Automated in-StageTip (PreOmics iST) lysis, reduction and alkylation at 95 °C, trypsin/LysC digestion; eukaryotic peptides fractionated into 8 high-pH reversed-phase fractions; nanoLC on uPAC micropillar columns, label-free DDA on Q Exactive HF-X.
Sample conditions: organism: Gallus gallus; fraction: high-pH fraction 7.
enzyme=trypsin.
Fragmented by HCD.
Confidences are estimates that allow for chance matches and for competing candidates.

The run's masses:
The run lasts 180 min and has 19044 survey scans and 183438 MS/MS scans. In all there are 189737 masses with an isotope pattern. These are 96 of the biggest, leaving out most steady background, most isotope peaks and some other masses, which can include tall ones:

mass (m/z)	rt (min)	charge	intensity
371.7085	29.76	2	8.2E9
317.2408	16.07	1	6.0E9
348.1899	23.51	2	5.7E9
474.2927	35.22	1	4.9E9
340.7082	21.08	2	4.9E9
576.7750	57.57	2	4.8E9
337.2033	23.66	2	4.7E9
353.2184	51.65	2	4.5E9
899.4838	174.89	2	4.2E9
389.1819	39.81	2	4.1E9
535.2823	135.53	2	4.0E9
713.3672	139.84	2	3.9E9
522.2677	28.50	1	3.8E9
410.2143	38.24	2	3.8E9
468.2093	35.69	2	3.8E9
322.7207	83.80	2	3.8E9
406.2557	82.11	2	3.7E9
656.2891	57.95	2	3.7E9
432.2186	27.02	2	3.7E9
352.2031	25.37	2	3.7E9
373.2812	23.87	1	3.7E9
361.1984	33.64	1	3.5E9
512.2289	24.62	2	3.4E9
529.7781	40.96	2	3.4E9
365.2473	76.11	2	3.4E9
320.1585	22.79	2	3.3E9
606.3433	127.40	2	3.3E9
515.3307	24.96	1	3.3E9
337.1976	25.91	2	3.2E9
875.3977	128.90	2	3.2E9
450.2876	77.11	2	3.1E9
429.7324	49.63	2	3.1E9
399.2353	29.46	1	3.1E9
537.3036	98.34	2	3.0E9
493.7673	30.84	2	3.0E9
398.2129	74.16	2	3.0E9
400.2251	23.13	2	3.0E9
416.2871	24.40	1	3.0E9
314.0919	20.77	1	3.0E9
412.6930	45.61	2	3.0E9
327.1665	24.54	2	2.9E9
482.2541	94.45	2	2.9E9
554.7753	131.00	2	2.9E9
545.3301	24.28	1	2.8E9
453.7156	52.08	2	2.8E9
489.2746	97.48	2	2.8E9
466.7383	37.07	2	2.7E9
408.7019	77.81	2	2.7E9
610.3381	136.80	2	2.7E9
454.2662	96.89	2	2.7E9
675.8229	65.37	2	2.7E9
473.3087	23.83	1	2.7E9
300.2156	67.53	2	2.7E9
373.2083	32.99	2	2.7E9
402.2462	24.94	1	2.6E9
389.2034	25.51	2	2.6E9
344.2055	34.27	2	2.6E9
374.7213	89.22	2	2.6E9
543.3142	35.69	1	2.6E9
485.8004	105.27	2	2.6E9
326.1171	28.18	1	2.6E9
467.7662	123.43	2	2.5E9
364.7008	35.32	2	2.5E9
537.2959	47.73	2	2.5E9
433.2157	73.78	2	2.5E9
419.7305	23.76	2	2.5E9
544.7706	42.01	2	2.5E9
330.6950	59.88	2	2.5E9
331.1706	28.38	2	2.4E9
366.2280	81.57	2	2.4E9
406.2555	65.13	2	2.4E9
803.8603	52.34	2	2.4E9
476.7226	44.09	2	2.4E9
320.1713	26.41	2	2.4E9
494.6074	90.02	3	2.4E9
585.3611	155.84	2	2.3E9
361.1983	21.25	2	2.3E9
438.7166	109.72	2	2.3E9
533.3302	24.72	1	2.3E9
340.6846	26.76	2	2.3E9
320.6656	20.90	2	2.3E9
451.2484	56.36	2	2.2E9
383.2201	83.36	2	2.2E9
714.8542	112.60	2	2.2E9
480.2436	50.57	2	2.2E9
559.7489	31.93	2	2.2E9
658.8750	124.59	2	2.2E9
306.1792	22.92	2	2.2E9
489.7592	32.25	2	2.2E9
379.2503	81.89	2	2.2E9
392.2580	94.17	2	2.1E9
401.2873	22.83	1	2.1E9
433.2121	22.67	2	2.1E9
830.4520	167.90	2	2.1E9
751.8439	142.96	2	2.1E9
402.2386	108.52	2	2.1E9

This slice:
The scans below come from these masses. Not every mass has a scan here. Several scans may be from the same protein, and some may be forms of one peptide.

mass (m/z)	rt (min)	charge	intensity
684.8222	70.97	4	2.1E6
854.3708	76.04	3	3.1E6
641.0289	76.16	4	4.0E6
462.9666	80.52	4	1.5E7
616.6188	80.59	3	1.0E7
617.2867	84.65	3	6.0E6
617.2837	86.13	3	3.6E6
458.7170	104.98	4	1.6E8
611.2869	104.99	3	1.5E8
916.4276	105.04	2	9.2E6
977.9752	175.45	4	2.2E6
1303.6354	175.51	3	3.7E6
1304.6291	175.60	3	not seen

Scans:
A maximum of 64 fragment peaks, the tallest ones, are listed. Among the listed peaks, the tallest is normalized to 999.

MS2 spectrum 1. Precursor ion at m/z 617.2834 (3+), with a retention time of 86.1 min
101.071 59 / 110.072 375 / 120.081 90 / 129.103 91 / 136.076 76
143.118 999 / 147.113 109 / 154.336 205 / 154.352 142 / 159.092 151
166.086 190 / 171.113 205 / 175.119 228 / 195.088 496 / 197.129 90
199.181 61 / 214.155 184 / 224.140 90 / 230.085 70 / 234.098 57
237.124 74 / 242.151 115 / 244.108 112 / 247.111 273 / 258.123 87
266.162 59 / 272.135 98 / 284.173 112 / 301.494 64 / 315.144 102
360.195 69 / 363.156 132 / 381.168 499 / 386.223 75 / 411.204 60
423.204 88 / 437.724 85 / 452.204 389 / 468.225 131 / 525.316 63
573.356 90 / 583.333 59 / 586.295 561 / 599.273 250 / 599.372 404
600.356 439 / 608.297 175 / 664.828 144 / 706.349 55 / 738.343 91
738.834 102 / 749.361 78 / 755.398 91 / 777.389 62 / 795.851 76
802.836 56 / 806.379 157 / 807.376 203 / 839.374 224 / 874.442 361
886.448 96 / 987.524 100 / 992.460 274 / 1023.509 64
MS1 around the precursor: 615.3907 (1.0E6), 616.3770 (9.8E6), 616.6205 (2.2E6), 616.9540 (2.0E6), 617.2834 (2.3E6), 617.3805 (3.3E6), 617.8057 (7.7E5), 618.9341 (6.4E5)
Ion assignments:
Imm-Q 101.071
Imm-H 110.072
Imm-F 120.081
y_1-H2O 129.103
a_2 143.118
y_1 147.113
b_2 171.113
y_2-H2O 266.162
y_2 284.173
y_4 525.316
y_11^2 664.828
y_12-CH4SO^2 706.349
y_12^2 738.343
y_13^2 795.851
y_14-CH4SO^2 807.376
y_14^2 839.374
y_7 886.448
y_8 1023.509
Proposed sequence: GISDM(+15.99)GFTHMTEIQHK as its M+2 isotope
Est. probability: 90%
From: ATP-dependent RNA helicase (DDX18, A0A8V0ZNU6)

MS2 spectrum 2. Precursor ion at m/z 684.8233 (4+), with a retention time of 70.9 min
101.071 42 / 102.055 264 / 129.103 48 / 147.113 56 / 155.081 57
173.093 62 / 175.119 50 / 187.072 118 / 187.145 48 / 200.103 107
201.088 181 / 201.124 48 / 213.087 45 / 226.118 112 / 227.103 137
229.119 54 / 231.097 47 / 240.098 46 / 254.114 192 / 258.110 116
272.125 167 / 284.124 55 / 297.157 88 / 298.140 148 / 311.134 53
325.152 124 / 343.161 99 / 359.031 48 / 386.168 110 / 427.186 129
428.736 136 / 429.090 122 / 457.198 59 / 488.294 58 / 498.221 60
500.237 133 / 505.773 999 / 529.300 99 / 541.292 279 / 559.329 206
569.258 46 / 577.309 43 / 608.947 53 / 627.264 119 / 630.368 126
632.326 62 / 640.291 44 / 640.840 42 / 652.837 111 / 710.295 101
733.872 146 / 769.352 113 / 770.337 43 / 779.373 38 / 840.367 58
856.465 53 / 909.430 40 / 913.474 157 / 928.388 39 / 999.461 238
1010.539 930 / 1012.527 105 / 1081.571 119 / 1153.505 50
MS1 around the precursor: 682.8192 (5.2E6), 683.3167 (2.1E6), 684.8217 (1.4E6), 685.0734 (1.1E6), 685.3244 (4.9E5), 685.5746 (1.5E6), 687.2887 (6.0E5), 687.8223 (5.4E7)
Ion assignments:
Imm-Q 101.071
a_1 102.055
PG internal 155.081
a_2 173.093
y_1 175.119
GE internal 187.072
QA internal 200.103
b_2 201.088
ET-H2O internal 213.087
APG internal 226.118
PE internal 227.103
ET internal 231.097
EQ-H2O internal 240.098
b_3-H2O 254.114
EQ internal 258.110
b_3 272.125
GPE internal 284.124
AAPG internal 297.157
APE internal 298.140
b_4-H2O 325.152
b_4 343.161
AGEQ internal 386.168
PEAE internal 427.186
y_8^2 428.736
y_4 488.294
PEAEA internal 498.221
y_10^2 505.773
y_11^2 541.292
y_5 559.329
b_6 569.258
PEAEAE internal 627.264
y_6 630.368
y_13-NH3^2 632.326
b_7 640.291
y_13^2 640.840
y_15^2 733.872
b_9 840.367
y_8 856.465
y_10 1010.539
y_11 1081.571
Proposed sequence: EAAAPEAEAETEAGEQAAPGPEAAGAK(+57.02)R
Est. probability: 70%
From: ATP-dependent RNA helicase (DDX18, A0A8V0ZNU6), if the peptide is right

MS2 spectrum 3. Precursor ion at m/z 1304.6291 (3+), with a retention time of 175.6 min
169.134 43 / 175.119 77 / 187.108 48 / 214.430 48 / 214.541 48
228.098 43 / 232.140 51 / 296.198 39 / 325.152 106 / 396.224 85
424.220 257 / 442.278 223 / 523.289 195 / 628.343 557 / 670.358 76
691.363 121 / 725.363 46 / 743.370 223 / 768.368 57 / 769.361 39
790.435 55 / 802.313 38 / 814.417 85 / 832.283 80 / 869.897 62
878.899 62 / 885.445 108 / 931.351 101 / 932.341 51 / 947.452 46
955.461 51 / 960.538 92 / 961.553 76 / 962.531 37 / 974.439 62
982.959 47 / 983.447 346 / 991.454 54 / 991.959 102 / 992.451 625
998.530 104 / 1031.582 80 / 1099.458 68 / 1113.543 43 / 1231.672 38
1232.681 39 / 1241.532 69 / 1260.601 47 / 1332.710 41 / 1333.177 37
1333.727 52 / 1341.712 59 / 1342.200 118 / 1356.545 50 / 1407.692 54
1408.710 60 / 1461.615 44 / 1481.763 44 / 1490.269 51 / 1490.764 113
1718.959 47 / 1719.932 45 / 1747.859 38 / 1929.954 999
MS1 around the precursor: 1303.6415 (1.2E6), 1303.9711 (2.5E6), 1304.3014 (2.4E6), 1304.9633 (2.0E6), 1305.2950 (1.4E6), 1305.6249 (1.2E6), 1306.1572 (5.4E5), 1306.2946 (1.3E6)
Ion assignments:
y_6 691.363
y_7 790.435
b_7 832.283
b_8 931.351
y_9 960.538
y_10 1031.582
y_12 1231.672
y_12+i 1232.681
y_26-NH3^2 1333.177
y_29-NH3^2 1481.763
y_29^2 1490.269
y_29^2+i 1490.764
Proposed sequence: EAEEEDEVPSLPLGLTGAFEDN(+0.98)SFTSLAGLVSENTLK as its M+2 isotope
Est. probability: 60%
From: ATP-dependent RNA helicase (DDX18, A0A8V0ZNU6), if the peptide is right

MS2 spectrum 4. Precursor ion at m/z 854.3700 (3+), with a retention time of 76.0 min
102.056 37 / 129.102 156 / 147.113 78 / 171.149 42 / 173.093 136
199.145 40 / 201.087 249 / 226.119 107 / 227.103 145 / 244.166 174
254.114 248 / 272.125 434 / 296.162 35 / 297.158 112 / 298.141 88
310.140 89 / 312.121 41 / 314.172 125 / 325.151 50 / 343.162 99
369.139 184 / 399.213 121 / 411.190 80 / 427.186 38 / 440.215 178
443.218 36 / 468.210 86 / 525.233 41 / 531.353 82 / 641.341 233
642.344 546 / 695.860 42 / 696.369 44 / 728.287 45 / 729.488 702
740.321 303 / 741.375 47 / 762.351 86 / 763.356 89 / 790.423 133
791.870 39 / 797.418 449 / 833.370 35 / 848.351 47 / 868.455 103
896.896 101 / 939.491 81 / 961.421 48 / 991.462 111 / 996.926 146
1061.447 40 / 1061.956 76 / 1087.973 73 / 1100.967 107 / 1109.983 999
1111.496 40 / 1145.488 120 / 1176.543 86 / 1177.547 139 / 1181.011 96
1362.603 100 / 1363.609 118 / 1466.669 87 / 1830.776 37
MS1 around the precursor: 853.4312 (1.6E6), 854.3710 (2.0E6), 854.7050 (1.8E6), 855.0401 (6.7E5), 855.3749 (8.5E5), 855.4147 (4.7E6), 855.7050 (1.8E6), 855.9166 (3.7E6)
Ion assignments:
a_1 102.056
y_1-H2O 129.102
y_1 147.113
a_2 173.093
b_2 201.087
APG internal 226.119
PE internal 227.103
b_3-H2O 254.114
b_3 272.125
AAPG internal 297.158
APE internal 298.141
b_4-H2O 325.151
b_4 343.162
y_9^2 399.213
PEAE internal 427.186
b_5 440.215
y_9 797.418
y_10 868.455
y_19^2 896.896
y_11 939.491
y_20^2 961.421
y_21^2 996.926
y_22^2 1061.447
y_22^2+i 1061.956
y_23-H2O^2 1100.967
y_23^2 1109.983
y_24^2 1145.488
y_25^2 1181.011
y_15 1362.603
y_15+i 1363.609
Proposed sequence: EAAAPEAEAETEAGEQAAPGPEAAGAK + a calcium ion in place of two protons (+37.947 Da) (site open)
Est. probability: 40%
From: ATP-dependent RNA helicase (DDX18, A0A8V0ZNU6), if the peptide is right

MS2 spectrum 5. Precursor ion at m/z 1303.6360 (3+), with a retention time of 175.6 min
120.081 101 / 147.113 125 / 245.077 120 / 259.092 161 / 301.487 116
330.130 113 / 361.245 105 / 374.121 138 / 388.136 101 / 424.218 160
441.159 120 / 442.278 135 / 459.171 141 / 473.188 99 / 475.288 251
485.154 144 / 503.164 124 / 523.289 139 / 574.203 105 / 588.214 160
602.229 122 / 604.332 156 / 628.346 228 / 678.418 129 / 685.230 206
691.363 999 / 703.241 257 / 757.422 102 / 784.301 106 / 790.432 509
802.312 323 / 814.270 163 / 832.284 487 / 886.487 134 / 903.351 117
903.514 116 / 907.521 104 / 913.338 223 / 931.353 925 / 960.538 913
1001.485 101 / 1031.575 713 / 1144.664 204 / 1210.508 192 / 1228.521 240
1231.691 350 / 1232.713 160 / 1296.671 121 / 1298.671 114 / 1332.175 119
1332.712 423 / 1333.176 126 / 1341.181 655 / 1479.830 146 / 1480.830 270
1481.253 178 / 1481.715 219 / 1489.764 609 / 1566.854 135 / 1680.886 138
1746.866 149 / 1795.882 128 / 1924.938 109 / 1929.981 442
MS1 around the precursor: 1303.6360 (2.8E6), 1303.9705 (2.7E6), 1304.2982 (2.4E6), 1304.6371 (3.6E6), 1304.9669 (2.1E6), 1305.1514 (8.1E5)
Ion assignments:
Imm-F 120.081
y_1 147.113
ED internal 245.077
EE internal 259.092
b_3 330.130
y_3 361.245
EED internal 374.121
EEE internal 388.136
b_4-H2O 441.159
b_4 459.171
EDEV internal 473.188
y_4 475.288
EEED internal 503.164
b_5 588.214
y_5 604.332
b_6-H2O 685.230
y_6 691.363
b_6 703.241
y_7 790.432
b_7-H2O 814.270
b_7 832.284
y_8-NH3 886.487
y_8 903.514
b_8-H2O 913.338
b_8 931.353
y_9 960.538
y_10 1031.575
y_11 1144.664
b_11-H2O 1210.508
b_11 1228.521
y_12 1231.691
y_26-H2O^2 1332.175
y_26^2 1341.181
y_29-NH3^2 1481.253
y_29^2 1489.764
y_15 1566.854
y_16 1680.886
y_18 1924.938
Proposed sequence: EAEEEDEVPSLPLGLTGAFEDNSFTSLAGLVSENTLK
Est. probability: 99%
From: ATP-dependent RNA helicase (DDX18, A0A8V0ZNU6)

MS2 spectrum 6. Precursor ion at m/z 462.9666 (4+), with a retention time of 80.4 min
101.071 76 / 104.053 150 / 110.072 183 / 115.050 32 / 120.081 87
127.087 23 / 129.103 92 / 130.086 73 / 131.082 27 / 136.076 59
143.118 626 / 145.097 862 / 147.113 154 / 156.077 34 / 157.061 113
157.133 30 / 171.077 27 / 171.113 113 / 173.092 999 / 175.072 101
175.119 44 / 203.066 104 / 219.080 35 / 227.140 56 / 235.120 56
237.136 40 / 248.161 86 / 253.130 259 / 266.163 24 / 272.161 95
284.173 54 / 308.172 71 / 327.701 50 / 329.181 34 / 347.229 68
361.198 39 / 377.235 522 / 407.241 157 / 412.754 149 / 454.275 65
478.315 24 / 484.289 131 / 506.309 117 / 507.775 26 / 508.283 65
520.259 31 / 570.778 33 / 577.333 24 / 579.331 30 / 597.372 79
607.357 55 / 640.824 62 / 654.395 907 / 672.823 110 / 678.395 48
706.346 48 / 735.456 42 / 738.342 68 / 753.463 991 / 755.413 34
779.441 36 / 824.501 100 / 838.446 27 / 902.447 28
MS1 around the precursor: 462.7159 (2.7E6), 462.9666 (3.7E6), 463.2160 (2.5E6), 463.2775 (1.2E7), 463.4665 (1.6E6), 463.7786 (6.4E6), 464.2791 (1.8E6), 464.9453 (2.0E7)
Ion assignments:
Imm-Q 101.071
Imm-M 104.053
Imm-H 110.072
Imm-F 120.081
y_1-H2O 129.103
y_1-NH3 130.086
a_2 143.118
y_1 147.113
b_2 171.113
y_2-H2O 266.163
y_2 284.173
y_8^2 520.259
y_9^2 570.778
y_11-CH4SO^2 640.824
y_11^2 672.823
y_12-CH4SO^2 706.346
y_12^2 738.342
y_6 755.413
y_7-CH4SO 838.446
y_7 902.447
Proposed sequence: GISDMGFTHM(+15.99)TEIQHK as its M+1 isotope
Est. probability: 99%
From: ATP-dependent RNA helicase (DDX18, A0A8V0ZNU6)

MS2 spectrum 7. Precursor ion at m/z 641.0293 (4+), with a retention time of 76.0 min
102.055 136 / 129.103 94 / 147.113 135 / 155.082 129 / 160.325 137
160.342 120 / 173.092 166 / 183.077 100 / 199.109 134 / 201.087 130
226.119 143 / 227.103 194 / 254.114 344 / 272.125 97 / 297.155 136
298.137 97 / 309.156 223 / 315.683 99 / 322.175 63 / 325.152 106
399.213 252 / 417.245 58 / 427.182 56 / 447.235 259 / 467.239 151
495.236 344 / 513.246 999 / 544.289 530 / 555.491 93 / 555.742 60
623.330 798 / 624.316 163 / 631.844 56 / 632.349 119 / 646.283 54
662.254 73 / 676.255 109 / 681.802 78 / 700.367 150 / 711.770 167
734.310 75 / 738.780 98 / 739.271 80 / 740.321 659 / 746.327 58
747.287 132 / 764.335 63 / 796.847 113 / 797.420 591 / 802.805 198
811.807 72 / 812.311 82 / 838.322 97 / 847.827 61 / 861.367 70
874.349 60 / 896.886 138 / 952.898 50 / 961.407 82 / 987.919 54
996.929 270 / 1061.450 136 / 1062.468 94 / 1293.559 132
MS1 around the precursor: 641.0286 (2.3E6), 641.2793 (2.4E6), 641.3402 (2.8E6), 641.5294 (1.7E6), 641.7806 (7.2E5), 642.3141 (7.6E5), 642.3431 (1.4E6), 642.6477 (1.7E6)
Ion assignments:
a_1 102.055
y_1-H2O 129.103
y_1 147.113
a_2 173.092
b_2-H2O 183.077
b_2 201.087
APG internal 226.119
b_3-H2O 254.114
b_3 272.125
AAPG internal 297.155
y_7^2 322.175
b_4-H2O 325.152
y_9^2 399.213
y_5 417.245
PEAE internal 427.182
y_14^2 646.283
y_15^2 681.802
y_8 700.367
y_16^2 746.327
y_17^2 796.847
y_9 797.420
y_18^2 861.367
y_19^2 896.886
y_20-NH3^2 952.898
y_20^2 961.407
y_21-H2O^2 987.919
y_21^2 996.929
y_22^2 1061.450
Proposed sequence: EAAAPEAEAETEAGEQAAPGPEAAGAK, carrying a calcium ion in place of two protons (+37.947 Da) at an undetermined site
Est. probability: 90%
From: ATP-dependent RNA helicase (DDX18, A0A8V0ZNU6)

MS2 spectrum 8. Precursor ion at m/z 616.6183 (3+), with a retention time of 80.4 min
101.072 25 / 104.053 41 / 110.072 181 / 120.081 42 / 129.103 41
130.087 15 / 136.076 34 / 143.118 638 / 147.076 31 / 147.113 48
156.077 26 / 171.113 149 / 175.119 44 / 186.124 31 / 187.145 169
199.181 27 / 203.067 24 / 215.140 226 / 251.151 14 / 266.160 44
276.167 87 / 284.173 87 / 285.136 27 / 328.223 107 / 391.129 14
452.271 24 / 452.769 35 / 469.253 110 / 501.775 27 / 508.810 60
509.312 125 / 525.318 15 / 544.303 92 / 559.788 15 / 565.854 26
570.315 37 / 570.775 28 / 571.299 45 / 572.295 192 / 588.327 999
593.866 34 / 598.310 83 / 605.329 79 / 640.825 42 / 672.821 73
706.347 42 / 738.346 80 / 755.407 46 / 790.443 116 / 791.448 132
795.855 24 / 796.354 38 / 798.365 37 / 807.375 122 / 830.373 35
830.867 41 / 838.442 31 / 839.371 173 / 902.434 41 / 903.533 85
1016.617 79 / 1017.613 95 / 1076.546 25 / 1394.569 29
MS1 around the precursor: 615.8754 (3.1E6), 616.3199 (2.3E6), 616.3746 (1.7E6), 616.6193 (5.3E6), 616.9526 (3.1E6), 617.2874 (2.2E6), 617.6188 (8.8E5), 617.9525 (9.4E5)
Ion assignments:
Imm-Q 101.072
Imm-M 104.053
Imm-H 110.072
Imm-F 120.081
y_1-H2O 129.103
y_1-NH3 130.087
a_2 143.118
y_1 147.113
b_2 171.113
y_2-H2O 266.160
y_2 284.173
SDMG internal 391.129
y_4 525.318
y_9^2 570.775
y_11-CH4SO^2 640.825
y_11^2 672.821
y_12-CH4SO^2 706.347
y_12^2 738.346
y_6 755.407
y_13^2 795.855
y_13^2+i 796.354
y_14-CH4SO^2 807.375
y_14-H2O^2 830.373
y_14-NH3^2 830.867
y_7-CH4SO 838.442
y_14^2 839.371
y_7 902.434
y_9-CH4SO 1076.546
Proposed sequence: GISDMGFTHM(+15.99)TEIQHK
Est. probability: 99%
From: ATP-dependent RNA helicase (DDX18, A0A8V0ZNU6)

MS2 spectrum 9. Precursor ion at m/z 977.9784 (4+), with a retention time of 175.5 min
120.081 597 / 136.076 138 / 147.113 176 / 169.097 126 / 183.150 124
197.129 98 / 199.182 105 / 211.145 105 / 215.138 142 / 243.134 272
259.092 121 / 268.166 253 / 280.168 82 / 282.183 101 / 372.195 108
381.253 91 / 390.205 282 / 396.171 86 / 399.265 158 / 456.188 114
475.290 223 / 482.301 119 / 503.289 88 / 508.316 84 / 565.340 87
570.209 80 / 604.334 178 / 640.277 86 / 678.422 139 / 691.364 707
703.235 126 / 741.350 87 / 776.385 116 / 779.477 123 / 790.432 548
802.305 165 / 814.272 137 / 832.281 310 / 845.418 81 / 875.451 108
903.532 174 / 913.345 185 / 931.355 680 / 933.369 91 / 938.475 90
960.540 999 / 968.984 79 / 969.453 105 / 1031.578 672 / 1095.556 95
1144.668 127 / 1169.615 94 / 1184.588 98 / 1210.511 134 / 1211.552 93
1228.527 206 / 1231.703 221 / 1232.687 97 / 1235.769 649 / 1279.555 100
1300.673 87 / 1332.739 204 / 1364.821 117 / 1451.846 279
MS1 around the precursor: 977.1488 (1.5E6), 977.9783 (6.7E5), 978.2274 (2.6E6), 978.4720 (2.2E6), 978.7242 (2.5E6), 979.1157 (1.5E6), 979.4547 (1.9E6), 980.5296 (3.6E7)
The same neutral mass as scan 5, in a different charge state and at about the same time. Recurring here: scan 5's y_5, y_6, y_7, y_8, y_9, y_10, y_11 and y_12.
Ion assignments:
Imm-F 120.081
y_1 147.113
LP-CO internal 183.150
VP internal 197.129
LP internal 211.145
LT internal 215.138
EE internal 259.092
PLG internal 268.166
LPLG internal 381.253
y_4 475.290
PLGLT internal 482.301
PSLPL internal 508.316
PSLPLG internal 565.340
b_5-H2O 570.209
y_5 604.334
y_6 691.364
b_6 703.235
y_7 790.432
b_7-H2O 814.272
b_7 832.281
y_8 903.532
b_8-H2O 913.345
b_8 931.355
y_9 960.540
y_10 1031.578
y_11 1144.668
b_11-H2O 1210.511
b_11 1228.527
y_12 1231.703
y_13 1332.739
Proposed sequence: EAEEEDEVPSLPLGLTGAFEDNSFTSLAGLVSENTLK
Est. probability: 90%
From: ATP-dependent RNA helicase (DDX18, A0A8V0ZNU6)

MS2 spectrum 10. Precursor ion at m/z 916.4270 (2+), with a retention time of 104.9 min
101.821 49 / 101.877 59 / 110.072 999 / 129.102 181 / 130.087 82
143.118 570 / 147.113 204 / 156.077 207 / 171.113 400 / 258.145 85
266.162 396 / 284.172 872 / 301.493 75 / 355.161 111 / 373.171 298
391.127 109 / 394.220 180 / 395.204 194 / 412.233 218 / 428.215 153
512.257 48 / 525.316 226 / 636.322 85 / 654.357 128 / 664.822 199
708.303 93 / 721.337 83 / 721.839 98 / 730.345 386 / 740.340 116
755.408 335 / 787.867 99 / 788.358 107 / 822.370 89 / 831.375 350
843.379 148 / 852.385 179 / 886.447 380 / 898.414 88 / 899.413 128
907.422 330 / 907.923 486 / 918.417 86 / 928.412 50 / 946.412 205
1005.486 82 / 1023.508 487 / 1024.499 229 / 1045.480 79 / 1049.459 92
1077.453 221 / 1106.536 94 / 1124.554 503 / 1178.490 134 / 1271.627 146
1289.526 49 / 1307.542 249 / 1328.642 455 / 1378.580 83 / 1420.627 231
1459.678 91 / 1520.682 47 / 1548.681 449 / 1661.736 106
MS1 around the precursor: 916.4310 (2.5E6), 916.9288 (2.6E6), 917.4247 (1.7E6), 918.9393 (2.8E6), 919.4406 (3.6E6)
Relative to scan 8, the neutral mass is about 15.99 Da lighter. Shared peaks include that scan's b_2, y_1, y_2, y_4 and y_6. Shifted by that mass, divided by the ion's charge: that scan's y_7 to 886.447, y_11^2 to 664.822, y_12^2 to 730.345, y_13^2 to 787.867, y_14^2 to 831.375.
Ion assignments:
Imm-H 110.072
y_1-H2O 129.102
y_1-NH3 130.087
a_2 143.118
y_1 147.113
b_2 171.113
b_3 258.145
y_2-H2O 266.162
y_2 284.172
b_4-H2O 355.161
b_4 373.171
SDMG internal 391.127
y_3-H2O 394.220
y_3-NH3 395.204
y_3 412.233
y_8^2 512.257
y_4 525.316
y_10^2 636.322
y_5 654.357
y_11^2 664.822
b_7 708.303
y_12-H2O^2 721.337
y_12-NH3^2 721.839
y_12^2 730.345
y_6 755.408
y_13^2 787.867
y_14-H2O^2 822.370
y_14^2 831.375
b_15^2 843.379
y_7 886.447
prec-H2O^2 907.422
prec-NH3^2 907.923
a_9 918.417
b_9-H2O 928.412
b_9 946.412
y_8-H2O 1005.486
y_8 1023.508
a_10 1049.459
b_10 1077.453
y_9-H2O 1106.536
y_9 1124.554
b_11 1178.490
y_10 1271.627
b_12-H2O 1289.526
b_12 1307.542
y_11 1328.642
b_13 1420.627
y_12 1459.678
a_14 1520.682
b_14 1548.681
y_14 1661.736
Proposed sequence: GISDMGFTHMTEIQHK
Est. probability: 99%
From: ATP-dependent RNA helicase (DDX18, A0A8V0ZNU6)

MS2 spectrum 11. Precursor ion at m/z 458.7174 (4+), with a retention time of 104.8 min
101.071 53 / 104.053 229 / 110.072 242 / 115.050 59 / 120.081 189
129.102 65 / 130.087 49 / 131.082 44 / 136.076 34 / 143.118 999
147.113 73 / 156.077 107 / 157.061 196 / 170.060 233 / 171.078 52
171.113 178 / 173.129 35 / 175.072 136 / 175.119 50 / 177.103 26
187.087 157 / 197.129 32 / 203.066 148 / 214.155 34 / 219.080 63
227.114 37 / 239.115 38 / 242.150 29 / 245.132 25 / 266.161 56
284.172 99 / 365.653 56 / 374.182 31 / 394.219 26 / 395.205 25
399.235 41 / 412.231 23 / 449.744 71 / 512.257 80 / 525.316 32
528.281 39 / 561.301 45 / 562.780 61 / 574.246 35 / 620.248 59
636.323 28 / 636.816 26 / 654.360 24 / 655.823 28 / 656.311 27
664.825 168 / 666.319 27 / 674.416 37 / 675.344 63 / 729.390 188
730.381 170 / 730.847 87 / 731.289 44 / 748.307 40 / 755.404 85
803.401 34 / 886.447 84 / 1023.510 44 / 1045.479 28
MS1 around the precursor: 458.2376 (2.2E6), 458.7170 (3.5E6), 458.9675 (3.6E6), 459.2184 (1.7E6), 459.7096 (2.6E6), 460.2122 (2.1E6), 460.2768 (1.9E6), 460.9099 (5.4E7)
Same neutral mass as scan 10, at another charge and at about the same time. The peaks in common include that scan's y_3, y_4, y_5, y_6, y_7, y_8, y_8^2 and y_11^2.
Ion assignments:
Imm-Q 101.071
Imm-M 104.053
Imm-H 110.072
Imm-F 120.081
y_1-H2O 129.102
y_1-NH3 130.087
a_2 143.118
y_1 147.113
b_2 171.113
SD-CO internal 175.072
SD internal 203.066
IQ-CO internal 214.155
TH internal 239.115
IQ internal 242.150
y_2-H2O 266.161
y_2 284.172
y_3-H2O 394.219
y_3-NH3 395.205
y_3 412.231
y_8^2 512.257
y_4 525.316
y_9^2 562.780
y_5 654.360
y_11-H2O^2 655.823
y_11-NH3^2 656.311
y_11^2 664.825
y_6 755.404
y_7 886.447
y_8 1023.510
Proposed sequence: GISDMGFTHMTEIQHK
Est. probability: 99%
From: ATP-dependent RNA helicase (DDX18, A0A8V0ZNU6)

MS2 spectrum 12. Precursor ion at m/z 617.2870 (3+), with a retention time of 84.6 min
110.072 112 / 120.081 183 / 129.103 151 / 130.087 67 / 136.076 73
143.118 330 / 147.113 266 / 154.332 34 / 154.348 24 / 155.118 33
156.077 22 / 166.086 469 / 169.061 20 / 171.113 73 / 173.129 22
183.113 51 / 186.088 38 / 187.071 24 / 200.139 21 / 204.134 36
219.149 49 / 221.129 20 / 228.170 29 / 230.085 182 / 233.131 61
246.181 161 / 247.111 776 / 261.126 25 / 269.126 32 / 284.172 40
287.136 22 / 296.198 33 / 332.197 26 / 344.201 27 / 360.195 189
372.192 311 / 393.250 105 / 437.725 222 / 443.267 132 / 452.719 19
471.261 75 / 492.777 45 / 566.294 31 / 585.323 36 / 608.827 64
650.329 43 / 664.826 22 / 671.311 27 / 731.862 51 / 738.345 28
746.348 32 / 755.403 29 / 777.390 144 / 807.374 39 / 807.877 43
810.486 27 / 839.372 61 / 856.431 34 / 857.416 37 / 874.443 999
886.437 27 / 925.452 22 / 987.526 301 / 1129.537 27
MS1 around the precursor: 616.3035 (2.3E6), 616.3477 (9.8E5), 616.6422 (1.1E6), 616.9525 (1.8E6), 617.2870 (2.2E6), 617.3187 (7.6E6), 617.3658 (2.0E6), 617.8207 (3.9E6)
Ion assignments:
Imm-H 110.072
Imm-F 120.081
y_1-H2O 129.103
y_1-NH3 130.087
a_2 143.118
y_1 147.113
b_2 171.113
y_2 284.172
y_11^2 664.826
y_12^2 738.345
y_6 755.403
y_14-CH4SO^2 807.374
y_14-CH4SO^2+i 807.877
y_14^2 839.372
y_7 886.437
Proposed sequence: GISDM(+15.99)GFTHMTEIQHK as its M+2 isotope
Est. probability: 85%
From: ATP-dependent RNA helicase (DDX18, A0A8V0ZNU6)

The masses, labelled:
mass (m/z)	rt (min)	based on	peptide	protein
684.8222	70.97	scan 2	EAAAPEAEAETEAGEQAAPGPEAAGAK(+57.02)R (uncertain)	DDX18, if the peptide is right
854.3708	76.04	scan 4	EAAAPEAEAETEAGEQAAPGPEAAGAK plus a calcium ion in place of two protons (+37.947 Da), site not determined (only a guess)	DDX18, if the peptide is right
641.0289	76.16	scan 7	EAAAPEAEAETEAGEQAAPGPEAAGAK and a calcium ion in place of two protons (+37.947 Da), position not fixed by the fragments	DDX18
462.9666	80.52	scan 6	GISDMGFTHM(+15.99)TEIQHK as its M+1 isotope	DDX18
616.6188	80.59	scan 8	GISDMGFTHM(+15.99)TEIQHK	DDX18
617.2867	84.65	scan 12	GISDM(+15.99)GFTHMTEIQHK as its M+2 isotope	DDX18
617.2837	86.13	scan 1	GISDM(+15.99)GFTHMTEIQHK as its M+2 isotope	DDX18
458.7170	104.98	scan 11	GISDMGFTHMTEIQHK	DDX18
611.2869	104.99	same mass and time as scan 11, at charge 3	GISDMGFTHMTEIQHK	DDX18
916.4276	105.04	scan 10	GISDMGFTHMTEIQHK	DDX18
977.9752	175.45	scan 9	EAEEEDEVPSLPLGLTGAFEDNSFTSLAGLVSENTLK	DDX18
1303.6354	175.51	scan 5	EAEEEDEVPSLPLGLTGAFEDNSFTSLAGLVSENTLK	DDX18
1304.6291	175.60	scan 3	EAEEEDEVPSLPLGLTGAFEDN(+0.98)SFTSLAGLVSENTLK as its M+2 isotope (uncertain)	DDX18, if the peptide is right

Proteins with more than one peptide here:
- Scans 1, 5, 6, 7, 8, 9, 10, 11 and 12: 3 peptides of ATP-dependent RNA helicase (DDX18, A0A8V0ZNU6). These scans cover residues 54-80 and 124-176 of its 648 residues. Scans 2, 3 and 4 may belong here too.